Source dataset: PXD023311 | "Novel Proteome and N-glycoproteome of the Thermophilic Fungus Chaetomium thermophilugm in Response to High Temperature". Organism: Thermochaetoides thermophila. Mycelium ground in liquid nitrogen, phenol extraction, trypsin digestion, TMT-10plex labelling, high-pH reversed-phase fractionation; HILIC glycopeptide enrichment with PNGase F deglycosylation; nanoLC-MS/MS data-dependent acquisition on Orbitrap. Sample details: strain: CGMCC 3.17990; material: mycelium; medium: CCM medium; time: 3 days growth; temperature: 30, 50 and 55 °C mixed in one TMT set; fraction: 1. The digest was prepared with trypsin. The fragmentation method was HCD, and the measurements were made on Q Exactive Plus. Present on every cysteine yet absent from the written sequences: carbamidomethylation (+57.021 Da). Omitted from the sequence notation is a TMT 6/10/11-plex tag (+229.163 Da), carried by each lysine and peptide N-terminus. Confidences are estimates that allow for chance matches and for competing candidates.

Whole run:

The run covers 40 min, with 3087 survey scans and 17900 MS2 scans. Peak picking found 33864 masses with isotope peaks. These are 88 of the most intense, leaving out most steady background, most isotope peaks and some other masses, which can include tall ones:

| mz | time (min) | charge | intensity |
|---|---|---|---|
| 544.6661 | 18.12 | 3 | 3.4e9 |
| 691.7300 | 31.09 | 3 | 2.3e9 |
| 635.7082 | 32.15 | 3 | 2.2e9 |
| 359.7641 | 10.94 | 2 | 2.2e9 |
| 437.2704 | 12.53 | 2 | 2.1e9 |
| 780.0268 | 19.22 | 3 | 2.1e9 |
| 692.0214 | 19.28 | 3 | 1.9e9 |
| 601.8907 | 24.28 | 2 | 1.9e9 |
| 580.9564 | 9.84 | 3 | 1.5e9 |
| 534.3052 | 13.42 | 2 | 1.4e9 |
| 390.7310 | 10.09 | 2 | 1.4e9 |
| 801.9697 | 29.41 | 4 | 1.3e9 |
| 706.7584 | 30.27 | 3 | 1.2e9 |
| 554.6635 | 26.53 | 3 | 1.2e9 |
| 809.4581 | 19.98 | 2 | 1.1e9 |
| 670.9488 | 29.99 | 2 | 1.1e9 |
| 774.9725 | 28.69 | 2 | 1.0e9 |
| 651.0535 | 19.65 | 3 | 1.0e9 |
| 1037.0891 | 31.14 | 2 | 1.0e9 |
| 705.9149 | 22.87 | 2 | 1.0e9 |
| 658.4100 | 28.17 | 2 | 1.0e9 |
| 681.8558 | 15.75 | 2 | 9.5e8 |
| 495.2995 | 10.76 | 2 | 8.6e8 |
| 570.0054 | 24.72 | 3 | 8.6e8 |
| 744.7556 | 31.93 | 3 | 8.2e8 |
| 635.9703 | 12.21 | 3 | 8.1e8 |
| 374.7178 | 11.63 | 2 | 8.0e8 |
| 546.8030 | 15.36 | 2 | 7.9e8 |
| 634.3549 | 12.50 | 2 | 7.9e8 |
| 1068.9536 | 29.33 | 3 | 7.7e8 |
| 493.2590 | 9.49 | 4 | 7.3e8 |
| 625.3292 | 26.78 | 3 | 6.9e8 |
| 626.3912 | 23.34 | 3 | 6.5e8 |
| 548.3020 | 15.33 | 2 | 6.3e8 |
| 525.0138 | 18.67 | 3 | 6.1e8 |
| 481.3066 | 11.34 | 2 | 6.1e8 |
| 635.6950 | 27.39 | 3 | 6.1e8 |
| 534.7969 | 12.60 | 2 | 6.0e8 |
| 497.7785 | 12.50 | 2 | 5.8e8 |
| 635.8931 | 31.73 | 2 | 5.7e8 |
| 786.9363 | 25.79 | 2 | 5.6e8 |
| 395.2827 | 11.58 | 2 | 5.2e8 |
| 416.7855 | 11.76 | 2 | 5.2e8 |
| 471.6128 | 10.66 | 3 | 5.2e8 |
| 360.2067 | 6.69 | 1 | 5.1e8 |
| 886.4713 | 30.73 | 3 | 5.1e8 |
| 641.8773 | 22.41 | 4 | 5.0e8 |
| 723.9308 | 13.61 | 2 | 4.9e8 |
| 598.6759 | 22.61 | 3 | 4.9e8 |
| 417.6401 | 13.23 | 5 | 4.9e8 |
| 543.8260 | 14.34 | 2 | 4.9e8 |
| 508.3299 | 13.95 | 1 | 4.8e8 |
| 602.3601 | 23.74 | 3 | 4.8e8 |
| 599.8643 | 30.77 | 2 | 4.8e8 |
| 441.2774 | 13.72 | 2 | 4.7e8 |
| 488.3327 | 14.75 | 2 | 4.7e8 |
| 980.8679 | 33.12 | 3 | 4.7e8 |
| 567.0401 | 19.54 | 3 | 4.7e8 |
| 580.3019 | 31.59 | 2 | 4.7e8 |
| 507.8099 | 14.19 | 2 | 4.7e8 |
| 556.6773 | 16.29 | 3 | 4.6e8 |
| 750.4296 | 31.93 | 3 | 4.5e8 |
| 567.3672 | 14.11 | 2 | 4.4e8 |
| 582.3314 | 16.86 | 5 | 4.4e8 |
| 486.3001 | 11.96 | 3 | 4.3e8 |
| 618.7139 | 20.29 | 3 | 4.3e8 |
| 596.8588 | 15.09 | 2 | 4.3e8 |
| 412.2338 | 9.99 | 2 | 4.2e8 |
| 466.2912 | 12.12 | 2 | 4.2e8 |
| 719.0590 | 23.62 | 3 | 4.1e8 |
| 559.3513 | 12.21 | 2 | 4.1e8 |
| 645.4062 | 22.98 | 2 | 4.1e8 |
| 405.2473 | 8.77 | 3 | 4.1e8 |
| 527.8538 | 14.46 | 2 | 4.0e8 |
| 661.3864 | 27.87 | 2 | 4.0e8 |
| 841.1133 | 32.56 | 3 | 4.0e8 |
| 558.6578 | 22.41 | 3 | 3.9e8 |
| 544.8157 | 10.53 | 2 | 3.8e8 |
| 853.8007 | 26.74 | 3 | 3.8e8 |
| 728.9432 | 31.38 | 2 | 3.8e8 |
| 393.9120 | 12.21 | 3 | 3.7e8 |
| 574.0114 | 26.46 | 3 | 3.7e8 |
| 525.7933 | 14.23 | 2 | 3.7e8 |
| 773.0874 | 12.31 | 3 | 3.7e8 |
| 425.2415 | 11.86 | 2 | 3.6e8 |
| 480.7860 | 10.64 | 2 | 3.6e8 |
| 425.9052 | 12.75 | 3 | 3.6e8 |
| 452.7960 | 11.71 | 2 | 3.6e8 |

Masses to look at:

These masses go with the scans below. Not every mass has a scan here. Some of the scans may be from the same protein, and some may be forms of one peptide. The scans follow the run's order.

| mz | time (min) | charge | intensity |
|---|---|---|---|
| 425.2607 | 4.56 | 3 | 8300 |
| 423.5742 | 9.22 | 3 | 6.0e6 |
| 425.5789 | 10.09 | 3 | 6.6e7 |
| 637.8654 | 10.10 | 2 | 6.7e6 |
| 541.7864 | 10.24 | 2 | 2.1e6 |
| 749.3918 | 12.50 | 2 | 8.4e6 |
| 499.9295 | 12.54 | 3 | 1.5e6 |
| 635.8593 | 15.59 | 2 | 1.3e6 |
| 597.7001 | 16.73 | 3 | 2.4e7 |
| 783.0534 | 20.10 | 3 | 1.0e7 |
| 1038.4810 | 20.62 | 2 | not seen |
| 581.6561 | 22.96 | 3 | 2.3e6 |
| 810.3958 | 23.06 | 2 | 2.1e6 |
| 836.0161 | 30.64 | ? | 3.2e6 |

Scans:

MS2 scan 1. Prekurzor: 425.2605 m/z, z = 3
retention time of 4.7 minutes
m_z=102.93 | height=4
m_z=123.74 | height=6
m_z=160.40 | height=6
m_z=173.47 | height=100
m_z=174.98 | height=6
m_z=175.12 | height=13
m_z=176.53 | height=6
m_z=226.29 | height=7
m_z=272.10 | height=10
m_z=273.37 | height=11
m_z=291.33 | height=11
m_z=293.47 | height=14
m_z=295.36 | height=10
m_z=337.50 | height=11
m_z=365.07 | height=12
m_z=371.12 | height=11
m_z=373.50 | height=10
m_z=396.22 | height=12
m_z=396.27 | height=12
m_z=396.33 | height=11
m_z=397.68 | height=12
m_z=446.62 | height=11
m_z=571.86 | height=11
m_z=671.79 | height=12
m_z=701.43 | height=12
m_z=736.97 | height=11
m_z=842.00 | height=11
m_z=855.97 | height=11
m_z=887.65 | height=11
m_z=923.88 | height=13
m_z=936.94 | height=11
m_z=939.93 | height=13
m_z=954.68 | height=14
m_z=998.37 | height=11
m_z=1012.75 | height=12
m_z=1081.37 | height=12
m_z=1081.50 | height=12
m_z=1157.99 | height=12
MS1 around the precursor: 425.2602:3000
Marked peaks: no assignments
Best match: unassigned

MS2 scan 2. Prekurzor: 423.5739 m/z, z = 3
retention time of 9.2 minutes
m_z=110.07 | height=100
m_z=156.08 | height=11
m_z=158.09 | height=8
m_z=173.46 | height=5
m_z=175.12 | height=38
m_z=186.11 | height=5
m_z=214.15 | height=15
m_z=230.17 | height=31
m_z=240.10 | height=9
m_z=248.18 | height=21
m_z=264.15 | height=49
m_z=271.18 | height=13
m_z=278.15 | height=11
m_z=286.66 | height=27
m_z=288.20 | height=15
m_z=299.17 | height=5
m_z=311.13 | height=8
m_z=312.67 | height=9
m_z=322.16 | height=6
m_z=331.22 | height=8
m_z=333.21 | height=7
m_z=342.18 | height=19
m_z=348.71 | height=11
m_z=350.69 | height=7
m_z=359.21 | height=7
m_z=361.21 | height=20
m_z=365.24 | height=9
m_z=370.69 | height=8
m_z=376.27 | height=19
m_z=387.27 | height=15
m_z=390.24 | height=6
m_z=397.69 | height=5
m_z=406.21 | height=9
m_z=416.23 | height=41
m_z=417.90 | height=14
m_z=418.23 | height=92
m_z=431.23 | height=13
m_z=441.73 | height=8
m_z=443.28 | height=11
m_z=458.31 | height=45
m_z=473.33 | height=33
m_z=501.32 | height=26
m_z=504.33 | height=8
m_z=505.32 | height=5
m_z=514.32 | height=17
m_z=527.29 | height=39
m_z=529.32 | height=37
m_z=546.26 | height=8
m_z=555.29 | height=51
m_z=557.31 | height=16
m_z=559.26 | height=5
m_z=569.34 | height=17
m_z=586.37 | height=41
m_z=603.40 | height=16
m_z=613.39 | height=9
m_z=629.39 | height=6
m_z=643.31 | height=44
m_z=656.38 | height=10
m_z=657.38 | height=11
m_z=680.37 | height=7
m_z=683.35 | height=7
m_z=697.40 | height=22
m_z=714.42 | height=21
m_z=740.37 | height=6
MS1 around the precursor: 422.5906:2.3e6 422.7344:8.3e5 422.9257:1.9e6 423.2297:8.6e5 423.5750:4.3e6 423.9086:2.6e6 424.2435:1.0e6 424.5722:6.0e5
Marked peaks:
- immonium H, 110.07
- y1-NH3, 158.09
- y1, 175.12
- whole tag, 230.17
- y2-NH3, 271.18
- b3²⁺, 278.15
- y2, 288.20
- internal QAV, 299.17
- a1, 333.21
- b4²⁺, 342.18
- b1, 361.21
- y3, 387.27
- a2, 390.24
- b5-NH3²⁺, 397.69
- b5²⁺, 406.21
- precursor-NH3³⁺, 417.90
- b2, 418.23
- b6²⁺, 441.73
- y4, 458.31
- a3, 527.29
- b3, 555.29
- y5-NH3, 569.34
- y5, 586.37
- b4, 683.35
- y6-NH3, 697.40
- y6, 714.42
Best match: MGHQQAVLR, 0.99
From: Endodeoxyribonuclease-like protein (CTHT_0030030, G0S8I7, Chaetomium thermophilum)

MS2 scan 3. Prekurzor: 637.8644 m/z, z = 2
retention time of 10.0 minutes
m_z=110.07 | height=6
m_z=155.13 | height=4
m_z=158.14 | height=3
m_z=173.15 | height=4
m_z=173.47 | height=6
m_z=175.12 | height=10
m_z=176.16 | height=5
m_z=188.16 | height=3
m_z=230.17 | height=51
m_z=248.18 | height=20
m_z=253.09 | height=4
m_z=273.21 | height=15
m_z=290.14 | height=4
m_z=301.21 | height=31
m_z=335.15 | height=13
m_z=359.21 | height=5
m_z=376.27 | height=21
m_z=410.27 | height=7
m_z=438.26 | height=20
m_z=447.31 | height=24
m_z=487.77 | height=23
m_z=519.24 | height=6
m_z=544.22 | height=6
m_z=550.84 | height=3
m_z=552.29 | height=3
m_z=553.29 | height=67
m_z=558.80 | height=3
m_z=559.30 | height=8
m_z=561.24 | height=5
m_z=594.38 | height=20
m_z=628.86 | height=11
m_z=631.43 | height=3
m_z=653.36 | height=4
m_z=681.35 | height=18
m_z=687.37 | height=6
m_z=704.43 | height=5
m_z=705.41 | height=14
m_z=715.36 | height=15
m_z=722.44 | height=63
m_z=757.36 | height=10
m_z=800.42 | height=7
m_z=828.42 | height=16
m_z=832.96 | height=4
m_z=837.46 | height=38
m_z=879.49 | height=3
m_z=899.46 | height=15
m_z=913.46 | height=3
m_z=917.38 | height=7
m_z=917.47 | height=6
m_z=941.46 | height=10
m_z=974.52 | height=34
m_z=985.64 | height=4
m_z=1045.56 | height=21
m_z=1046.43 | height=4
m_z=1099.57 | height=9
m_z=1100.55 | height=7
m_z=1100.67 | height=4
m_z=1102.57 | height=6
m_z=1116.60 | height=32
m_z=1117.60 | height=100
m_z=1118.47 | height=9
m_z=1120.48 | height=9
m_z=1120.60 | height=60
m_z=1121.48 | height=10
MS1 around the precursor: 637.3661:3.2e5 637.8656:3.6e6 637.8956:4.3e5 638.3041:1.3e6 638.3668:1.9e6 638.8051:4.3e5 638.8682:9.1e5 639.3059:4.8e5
Marked peaks:
- immonium H, 110.07
- whole tag, 230.17
- internal HD, 253.09
- a1, 273.21
- b1, 301.21
- y1, 376.27
- a2, 410.27
- b2, 438.26
- y2, 447.31
- y6²⁺, 487.77
- b3, 553.29
- y3, 594.38
- precursor-H2O²⁺, 628.86
- a4, 653.36
- b4, 681.35
- y4-H2O, 704.43
- y4-NH3, 705.41
- y4, 722.44
- a5, 800.42
- b5, 828.42
- y5, 837.46
- b6, 899.46
- y6, 974.52
Best match: AHDQFAK, 0.99
From: T-complex protein 1 subunit epsilon (CTHT_0044220, G0S918, Chaetomium thermophilum)

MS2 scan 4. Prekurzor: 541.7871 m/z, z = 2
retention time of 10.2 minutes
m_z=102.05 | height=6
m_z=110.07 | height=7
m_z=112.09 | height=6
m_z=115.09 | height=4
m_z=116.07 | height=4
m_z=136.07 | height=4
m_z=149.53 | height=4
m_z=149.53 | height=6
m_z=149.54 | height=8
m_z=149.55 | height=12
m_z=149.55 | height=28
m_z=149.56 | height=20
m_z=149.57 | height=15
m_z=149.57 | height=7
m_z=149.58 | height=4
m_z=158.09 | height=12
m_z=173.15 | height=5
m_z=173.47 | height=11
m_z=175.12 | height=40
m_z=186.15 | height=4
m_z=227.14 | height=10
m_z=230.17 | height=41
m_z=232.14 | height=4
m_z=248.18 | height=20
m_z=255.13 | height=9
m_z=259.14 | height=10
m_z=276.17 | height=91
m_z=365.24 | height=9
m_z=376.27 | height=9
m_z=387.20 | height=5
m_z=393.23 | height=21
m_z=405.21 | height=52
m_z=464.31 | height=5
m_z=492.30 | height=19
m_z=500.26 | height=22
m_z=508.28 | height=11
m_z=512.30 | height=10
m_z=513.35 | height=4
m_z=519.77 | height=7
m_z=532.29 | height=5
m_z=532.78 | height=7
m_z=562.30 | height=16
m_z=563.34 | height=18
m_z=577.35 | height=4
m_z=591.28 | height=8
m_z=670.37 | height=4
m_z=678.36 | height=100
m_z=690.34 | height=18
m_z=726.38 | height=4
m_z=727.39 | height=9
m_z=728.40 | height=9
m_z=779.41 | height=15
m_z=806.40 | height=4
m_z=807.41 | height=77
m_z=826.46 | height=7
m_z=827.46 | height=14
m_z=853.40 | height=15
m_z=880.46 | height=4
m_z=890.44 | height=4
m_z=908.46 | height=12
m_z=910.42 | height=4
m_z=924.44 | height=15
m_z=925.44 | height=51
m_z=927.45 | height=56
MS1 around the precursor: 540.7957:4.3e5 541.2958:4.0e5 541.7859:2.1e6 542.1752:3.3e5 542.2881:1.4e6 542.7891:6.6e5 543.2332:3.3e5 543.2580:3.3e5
Marked peaks:
- immonium E, 102.05
- immonium R-NH3, 112.09
- immonium Y, 136.07
- y1-NH3, 158.09
- y1, 175.12
- whole tag, 230.17
- y2-NH3, 259.14
- y2, 276.17
- a1, 365.24
- y3-H2O, 387.20
- b1, 393.23
- y3, 405.21
- a2, 464.31
- b2, 492.30
- precursor-H2O²⁺, 532.78
- b3, 563.34
- y5, 591.28
- b4, 678.36
- y6, 690.34
- a5, 779.41
- b5, 807.41
- a6, 880.46
- b6-H2O, 890.44
- b6, 908.46
Best match: YVADETR, 0.99
From: Putative adrenoleukodystrophy protein (CTHT_0004650, G0RXX7, Chaetomium thermophilum)

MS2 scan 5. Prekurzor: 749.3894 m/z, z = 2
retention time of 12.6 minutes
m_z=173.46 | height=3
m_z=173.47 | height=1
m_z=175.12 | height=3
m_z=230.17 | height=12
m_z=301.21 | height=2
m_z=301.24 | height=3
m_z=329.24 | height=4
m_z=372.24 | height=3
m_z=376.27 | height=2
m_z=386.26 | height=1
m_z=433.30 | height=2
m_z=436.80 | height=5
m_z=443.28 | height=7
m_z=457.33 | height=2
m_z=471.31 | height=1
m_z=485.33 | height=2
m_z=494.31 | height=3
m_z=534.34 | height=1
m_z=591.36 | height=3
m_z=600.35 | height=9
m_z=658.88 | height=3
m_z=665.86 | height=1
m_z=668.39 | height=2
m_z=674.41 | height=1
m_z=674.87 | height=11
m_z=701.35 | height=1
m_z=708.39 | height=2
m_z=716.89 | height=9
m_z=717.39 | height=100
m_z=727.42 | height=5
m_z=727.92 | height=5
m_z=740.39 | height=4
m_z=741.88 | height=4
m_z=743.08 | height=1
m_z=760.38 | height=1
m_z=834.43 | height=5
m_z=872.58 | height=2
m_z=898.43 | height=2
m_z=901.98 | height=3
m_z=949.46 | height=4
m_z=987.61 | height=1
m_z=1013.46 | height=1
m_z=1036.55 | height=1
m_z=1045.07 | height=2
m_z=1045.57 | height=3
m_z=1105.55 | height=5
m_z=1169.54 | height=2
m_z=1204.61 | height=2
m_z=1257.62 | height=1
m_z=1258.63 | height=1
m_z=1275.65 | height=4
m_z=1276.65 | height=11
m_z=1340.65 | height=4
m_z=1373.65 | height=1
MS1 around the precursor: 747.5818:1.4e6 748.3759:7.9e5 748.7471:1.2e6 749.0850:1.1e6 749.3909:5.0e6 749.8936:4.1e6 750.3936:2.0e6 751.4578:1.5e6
Marked peaks:
- whole tag, 230.17
- a1, 301.24
- b1, 329.24
- y1, 376.27
- b2, 386.26
- y2, 433.30
- a3, 457.33
- b3, 485.33
- y3, 534.34
- y4, 591.36
- b4, 600.35
- y5-CH4SO, 674.41
- precursor-CH4SO²⁺, 717.39
- precursor-H2O²⁺, 740.39
- b5, 760.38
- y6-CH4SO, 834.43
- y6, 898.43
- y7-CH4SO, 949.46
- y7, 1013.46
- y9-CH4SO, 1105.55
- y9, 1169.54
Best match: VGVDCM[Oxidation]GTGK, 0.90
From: T-complex protein 1 subunit epsilon (CTHT_0044220, G0S918, Chaetomium thermophilum)

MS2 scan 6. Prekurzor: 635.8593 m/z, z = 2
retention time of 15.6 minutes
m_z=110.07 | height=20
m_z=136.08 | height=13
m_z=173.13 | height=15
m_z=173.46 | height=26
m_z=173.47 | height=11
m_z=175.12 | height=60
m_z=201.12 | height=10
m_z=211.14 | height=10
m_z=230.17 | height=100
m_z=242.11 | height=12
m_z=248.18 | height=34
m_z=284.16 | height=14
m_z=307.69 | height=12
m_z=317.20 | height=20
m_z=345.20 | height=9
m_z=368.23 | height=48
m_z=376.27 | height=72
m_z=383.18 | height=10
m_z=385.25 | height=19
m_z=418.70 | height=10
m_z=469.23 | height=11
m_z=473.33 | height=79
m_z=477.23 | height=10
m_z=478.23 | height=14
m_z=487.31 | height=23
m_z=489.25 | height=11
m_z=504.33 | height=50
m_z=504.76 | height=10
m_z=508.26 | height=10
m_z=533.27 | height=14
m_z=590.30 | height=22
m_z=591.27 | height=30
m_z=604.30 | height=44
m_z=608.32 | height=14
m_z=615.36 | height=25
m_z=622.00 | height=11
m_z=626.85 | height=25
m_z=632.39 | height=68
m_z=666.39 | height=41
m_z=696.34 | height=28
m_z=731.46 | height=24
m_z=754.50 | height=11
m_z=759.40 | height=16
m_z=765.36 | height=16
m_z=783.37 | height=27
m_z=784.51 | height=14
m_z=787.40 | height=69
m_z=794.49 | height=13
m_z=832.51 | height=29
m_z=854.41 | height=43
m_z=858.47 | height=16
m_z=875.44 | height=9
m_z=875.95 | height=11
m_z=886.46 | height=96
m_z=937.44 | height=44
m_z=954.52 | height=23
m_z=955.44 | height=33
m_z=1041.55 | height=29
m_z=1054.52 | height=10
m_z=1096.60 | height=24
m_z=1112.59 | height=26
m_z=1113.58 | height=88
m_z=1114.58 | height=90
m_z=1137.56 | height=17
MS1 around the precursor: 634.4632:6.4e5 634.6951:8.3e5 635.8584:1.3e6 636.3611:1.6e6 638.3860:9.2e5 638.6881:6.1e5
Marked peaks:
- y1, 175.12
- whole tag, 230.17
- b1, 317.20
- y3-NH3, 368.23
- y3, 385.25
- b2, 477.23
- b4, 591.27
- precursor-H2O²⁺, 626.85
- a6, 759.40
- b6, 787.40
- y8, 794.49
- a7, 858.47
- b7, 886.46
- y9, 954.52
- b9, 1096.60
Best match: SCGGPVVPLR, 0.99
From: Uncharacterized protein (CTHT_0065420, G0SG85, Chaetomium thermophilum)

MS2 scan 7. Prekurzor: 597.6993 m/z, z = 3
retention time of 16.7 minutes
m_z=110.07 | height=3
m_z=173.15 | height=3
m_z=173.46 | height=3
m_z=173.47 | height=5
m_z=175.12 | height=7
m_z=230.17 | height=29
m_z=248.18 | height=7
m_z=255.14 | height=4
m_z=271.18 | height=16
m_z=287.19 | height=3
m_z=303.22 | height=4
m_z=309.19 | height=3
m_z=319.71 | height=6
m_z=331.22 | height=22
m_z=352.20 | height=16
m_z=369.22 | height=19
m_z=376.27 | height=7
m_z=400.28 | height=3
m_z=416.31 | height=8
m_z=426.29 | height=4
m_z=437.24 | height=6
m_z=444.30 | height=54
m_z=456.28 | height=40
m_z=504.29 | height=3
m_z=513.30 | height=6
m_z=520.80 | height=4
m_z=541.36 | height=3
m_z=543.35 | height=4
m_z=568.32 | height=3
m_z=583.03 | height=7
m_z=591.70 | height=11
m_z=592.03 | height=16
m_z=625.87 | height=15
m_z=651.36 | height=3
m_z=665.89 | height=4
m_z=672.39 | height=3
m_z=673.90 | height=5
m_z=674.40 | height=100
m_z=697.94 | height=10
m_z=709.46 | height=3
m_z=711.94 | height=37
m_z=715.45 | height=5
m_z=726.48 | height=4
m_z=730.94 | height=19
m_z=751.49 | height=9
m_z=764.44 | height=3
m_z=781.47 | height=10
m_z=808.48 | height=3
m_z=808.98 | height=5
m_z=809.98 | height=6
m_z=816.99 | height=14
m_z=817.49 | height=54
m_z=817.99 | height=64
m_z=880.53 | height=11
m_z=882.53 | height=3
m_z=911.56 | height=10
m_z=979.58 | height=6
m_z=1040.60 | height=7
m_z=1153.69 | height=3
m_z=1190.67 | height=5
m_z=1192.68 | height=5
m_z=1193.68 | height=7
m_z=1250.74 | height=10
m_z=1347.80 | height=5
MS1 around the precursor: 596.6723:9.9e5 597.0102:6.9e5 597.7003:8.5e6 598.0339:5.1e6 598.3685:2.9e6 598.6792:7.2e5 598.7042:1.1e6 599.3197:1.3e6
Marked peaks:
- y1, 175.12
- whole tag, 230.17
- y2-NH3, 255.14
- a1, 303.22
- b1, 331.22
- y3-NH3, 352.20
- y3, 369.22
- a2, 416.31
- b2-H2O, 426.29
- internal PPLE, 437.24
- b2, 444.30
- y6²⁺, 456.28
- y7²⁺, 520.80
- b3, 541.36
- internal GQK, 543.35
- precursor-H2O³⁺, 591.70
- precursor-NH3³⁺, 592.03
- y9²⁺, 625.87
- y10-NH3²⁺, 665.89
- internal EGQK, 672.39
- y10²⁺, 674.40
- y4-NH3, 709.46
- b9²⁺, 711.94
- y4, 726.48
- y11²⁺, 730.94
- b5, 751.49
- b6, 880.53
- internal PLEGQK, 882.53
- y6, 911.56
- y7, 1040.60
- y8, 1153.69
- y9, 1250.74
- y10, 1347.80
Best match: TLPPLEGQKPPR, 0.99
From: AMP-dependent synthetase/ligase domain-containing protein (CTHT_0028540, G0S7R4, Chaetomium thermophilum)

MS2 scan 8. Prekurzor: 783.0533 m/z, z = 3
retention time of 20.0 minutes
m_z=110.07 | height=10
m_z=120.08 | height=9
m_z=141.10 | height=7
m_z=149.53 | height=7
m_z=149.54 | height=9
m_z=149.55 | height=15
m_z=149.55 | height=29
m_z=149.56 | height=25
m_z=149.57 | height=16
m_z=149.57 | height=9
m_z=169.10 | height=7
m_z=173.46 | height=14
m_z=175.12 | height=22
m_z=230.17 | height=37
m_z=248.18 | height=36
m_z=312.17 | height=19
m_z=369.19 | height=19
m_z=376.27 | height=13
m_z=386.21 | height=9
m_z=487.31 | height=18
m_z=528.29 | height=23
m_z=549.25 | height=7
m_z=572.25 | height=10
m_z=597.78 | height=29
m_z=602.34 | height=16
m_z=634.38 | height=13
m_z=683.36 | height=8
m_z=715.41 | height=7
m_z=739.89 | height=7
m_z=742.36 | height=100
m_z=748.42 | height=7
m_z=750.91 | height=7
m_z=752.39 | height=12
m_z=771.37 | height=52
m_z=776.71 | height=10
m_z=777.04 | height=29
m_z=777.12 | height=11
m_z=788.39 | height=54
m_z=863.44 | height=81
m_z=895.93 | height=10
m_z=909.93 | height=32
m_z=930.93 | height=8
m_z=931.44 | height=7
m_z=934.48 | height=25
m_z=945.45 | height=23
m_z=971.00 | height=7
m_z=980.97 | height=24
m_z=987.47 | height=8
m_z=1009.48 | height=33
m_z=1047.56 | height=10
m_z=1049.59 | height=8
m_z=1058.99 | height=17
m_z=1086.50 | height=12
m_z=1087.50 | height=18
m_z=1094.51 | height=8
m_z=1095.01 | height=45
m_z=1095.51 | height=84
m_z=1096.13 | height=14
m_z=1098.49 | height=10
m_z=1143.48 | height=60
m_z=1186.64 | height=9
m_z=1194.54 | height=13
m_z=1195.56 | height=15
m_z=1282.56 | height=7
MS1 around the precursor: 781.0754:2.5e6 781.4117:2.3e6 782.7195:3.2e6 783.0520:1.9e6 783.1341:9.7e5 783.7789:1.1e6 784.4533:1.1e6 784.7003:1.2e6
Marked peaks:
- immonium F, 120.08
- y1, 175.12
- whole tag, 230.17
- y3-NH3, 312.17
- y4-NH3, 369.19
- y4, 386.21
- b3, 487.31
- y6, 528.29
- y11²⁺, 572.25
- b9²⁺, 602.34
- b4, 634.38
- y14²⁺, 742.36
- b5, 748.42
- y8, 771.37
- precursor-H2O³⁺, 776.71
- precursor-NH3³⁺, 777.04
- b12²⁺, 788.39
- b6, 863.44
- b14²⁺, 909.93
- b7, 934.48
- b15²⁺, 945.45
- b16²⁺, 980.97
- b17²⁺, 1009.48
- b8, 1047.56
- y11, 1143.48
- b9-NH3, 1186.64
- y12-NH3, 1282.56
Best match: GSLFNDAIRPCDNEAAGPGR via the M+1 peak, 0.99
From: Uncharacterized protein (CTHT_0065420, G0SG85, Chaetomium thermophilum)

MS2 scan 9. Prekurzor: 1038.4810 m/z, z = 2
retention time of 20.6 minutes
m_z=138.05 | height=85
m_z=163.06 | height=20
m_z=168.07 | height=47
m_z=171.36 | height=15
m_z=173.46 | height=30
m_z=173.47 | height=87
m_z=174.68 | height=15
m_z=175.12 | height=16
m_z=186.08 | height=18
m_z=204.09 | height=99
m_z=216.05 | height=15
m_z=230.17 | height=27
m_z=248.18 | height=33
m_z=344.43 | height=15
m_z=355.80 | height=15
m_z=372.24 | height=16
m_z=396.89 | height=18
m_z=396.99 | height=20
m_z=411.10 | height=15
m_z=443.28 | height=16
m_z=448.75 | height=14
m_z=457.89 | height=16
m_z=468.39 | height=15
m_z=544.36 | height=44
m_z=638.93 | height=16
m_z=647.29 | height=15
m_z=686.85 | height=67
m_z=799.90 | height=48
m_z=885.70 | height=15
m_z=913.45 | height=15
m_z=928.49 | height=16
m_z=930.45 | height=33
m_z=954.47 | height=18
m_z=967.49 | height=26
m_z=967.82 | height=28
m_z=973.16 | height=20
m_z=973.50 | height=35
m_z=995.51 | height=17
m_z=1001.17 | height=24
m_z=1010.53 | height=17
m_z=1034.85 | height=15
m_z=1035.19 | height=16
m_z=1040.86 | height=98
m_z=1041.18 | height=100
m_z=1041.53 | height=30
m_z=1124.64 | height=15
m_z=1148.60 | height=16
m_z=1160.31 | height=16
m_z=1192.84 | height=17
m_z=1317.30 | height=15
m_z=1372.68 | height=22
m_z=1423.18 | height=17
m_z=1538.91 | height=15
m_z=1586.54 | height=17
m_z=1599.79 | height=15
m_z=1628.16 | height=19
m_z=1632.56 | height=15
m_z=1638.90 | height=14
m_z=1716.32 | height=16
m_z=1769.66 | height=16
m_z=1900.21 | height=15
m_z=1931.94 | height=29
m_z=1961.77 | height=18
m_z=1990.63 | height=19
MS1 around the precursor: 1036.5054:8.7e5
Marked peaks: no assignments
Best match: unassigned

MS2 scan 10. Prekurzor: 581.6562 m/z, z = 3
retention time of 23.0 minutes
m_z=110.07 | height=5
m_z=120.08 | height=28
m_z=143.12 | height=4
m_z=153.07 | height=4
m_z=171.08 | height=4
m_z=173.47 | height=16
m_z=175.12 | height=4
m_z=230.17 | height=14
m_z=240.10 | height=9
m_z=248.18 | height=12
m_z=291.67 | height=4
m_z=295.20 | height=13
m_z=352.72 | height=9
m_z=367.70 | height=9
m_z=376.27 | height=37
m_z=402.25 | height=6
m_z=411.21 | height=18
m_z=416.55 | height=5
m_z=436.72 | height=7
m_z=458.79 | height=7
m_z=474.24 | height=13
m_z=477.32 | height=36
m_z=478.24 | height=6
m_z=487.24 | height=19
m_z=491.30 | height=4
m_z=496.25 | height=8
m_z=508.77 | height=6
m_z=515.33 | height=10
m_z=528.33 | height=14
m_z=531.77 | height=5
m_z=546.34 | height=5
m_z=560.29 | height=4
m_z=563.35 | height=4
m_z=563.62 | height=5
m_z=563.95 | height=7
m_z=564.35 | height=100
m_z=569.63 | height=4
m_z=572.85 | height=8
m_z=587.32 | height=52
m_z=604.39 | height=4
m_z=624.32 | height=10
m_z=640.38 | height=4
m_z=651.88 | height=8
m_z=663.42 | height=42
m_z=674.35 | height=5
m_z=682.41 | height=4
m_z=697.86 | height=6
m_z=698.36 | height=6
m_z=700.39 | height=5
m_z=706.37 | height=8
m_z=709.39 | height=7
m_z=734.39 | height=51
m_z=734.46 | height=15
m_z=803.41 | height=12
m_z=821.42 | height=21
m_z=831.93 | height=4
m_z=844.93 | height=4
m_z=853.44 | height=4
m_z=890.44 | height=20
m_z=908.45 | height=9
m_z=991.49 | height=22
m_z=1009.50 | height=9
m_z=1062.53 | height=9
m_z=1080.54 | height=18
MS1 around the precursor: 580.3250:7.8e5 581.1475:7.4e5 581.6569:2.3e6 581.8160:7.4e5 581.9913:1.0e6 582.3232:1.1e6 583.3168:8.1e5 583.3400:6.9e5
Marked peaks:
- immonium F, 120.08
- whole tag, 230.17
- y1, 376.27
- b2, 474.24
- y2, 477.32
- y3-H2O, 546.34
- y3, 564.35
- b3, 587.32
- y4, 663.42
- b4, 734.39
- y5, 734.46
- b5-H2O, 803.41
- b5, 821.42
- b6-H2O, 890.44
- b6, 908.45
- b7-H2O, 991.49
- b7, 1009.50
- b8-H2O, 1062.53
- b8, 1080.54
Best match: EDIFSSTAVSTK, 0.99
From: Rab proteins geranylgeranyltransferase (CTHT_0014290, G0S1P0, Chaetomium thermophilum)

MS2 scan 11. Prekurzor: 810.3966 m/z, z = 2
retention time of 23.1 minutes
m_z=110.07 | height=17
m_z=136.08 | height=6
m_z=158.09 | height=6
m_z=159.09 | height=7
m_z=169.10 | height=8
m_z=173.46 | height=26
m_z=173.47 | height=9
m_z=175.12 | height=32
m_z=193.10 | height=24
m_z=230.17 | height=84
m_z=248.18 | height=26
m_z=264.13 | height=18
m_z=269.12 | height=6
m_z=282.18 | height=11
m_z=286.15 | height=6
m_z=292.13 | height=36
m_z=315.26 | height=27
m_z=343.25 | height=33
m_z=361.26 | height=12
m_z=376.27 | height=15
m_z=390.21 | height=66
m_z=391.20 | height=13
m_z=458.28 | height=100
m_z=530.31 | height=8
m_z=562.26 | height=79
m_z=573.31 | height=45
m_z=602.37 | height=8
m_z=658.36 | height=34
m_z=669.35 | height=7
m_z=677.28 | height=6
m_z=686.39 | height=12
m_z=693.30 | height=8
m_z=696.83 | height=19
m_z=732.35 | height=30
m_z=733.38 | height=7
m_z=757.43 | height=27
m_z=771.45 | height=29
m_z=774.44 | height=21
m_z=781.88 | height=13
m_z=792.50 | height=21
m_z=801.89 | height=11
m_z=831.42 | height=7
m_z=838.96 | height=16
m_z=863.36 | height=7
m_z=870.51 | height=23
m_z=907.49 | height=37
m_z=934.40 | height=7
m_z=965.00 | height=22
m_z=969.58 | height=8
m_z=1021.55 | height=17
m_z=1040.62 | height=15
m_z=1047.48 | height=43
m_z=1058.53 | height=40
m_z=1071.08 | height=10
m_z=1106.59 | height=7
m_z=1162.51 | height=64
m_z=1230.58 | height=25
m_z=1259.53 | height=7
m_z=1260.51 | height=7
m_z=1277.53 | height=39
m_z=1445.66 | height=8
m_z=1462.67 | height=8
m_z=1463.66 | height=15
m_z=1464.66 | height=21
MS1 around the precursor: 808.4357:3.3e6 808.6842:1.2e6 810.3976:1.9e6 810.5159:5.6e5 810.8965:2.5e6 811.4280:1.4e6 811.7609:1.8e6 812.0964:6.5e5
Marked peaks:
- y1-NH3, 158.09
- immonium W, 159.09
- y1, 175.12
- whole tag, 230.17
- y2-NH3, 286.15
- a1, 315.26
- b1, 343.25
- y3, 390.21
- b2, 458.28
- y5, 562.26
- b3, 573.31
- y6, 677.28
- b4, 686.39
- b5, 757.43
- y7, 863.36
- y8, 934.40
- y9, 1047.48
- b7, 1058.53
- y10, 1162.51
- b9, 1230.58
- y11-H2O, 1259.53
- y11-NH3, 1260.51
- y11, 1277.53
Best match: IN[Deamidated]DLAWDGDSQR, 0.99
From: Putative actin cortical patch component protein (CTHT_0046070, G0S9J1, Chaetomium thermophilum)

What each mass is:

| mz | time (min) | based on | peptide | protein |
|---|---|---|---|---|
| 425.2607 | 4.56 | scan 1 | unlabelled | - |
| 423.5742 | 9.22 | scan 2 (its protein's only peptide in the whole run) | MGHQQAVLR | Endodeoxyribonuclease-like protein (G0S8I7) (rests on one peptide) |
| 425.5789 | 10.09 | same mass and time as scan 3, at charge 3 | AHDQFAK | T-complex protein 1 subunit epsilon (G0S918) |
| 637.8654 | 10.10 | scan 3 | AHDQFAK | T-complex protein 1 subunit epsilon (G0S918) |
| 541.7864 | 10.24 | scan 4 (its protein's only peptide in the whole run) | YVADETR | Putative adrenoleukodystrophy protein (G0RXX7) (rests on one peptide) |
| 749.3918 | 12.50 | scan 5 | VGVDCM[Oxidation]GTGK | T-complex protein 1 subunit epsilon (G0S918) |
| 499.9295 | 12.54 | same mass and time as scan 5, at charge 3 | VGVDCM[Oxidation]GTGK | T-complex protein 1 subunit epsilon (G0S918) |
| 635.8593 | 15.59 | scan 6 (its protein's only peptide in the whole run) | SCGGPVVPLR | Uncharacterized protein (G0SG85) (rests on one peptide) |
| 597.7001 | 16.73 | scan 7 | TLPPLEGQKPPR | AMP-dependent synthetase/ligase domain-containing protein (G0S7R4) |
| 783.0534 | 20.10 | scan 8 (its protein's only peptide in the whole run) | GSLFNDAIRPCDNEAAGPGR via the M+1 peak | Uncharacterized protein (G0SG85) (rests on one peptide) |
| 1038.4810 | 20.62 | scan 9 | unlabelled | - |
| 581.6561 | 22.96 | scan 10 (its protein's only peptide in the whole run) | EDIFSSTAVSTK | Rab proteins geranylgeranyltransferase (G0S1P0) (rests on one peptide) |
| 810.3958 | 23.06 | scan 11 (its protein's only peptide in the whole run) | IN[Deamidated]DLAWDGDSQR | Putative actin cortical patch component protein (G0S9J1) (rests on one peptide) |
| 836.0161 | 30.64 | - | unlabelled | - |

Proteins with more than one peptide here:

- Scans 3 and 5: 2 peptides of T-complex protein 1 subunit epsilon (CTHT_0044220, G0S918, Chaetomium thermophilum). These scans cover residues 187-193 and 497-506 of its 551 residues.
- Scans 6 and 8: 2 peptides of Uncharacterized protein (CTHT_0065420, G0SG85, Chaetomium thermophilum). These scans cover residues 43-62 and 137-146 of its 1027 residues.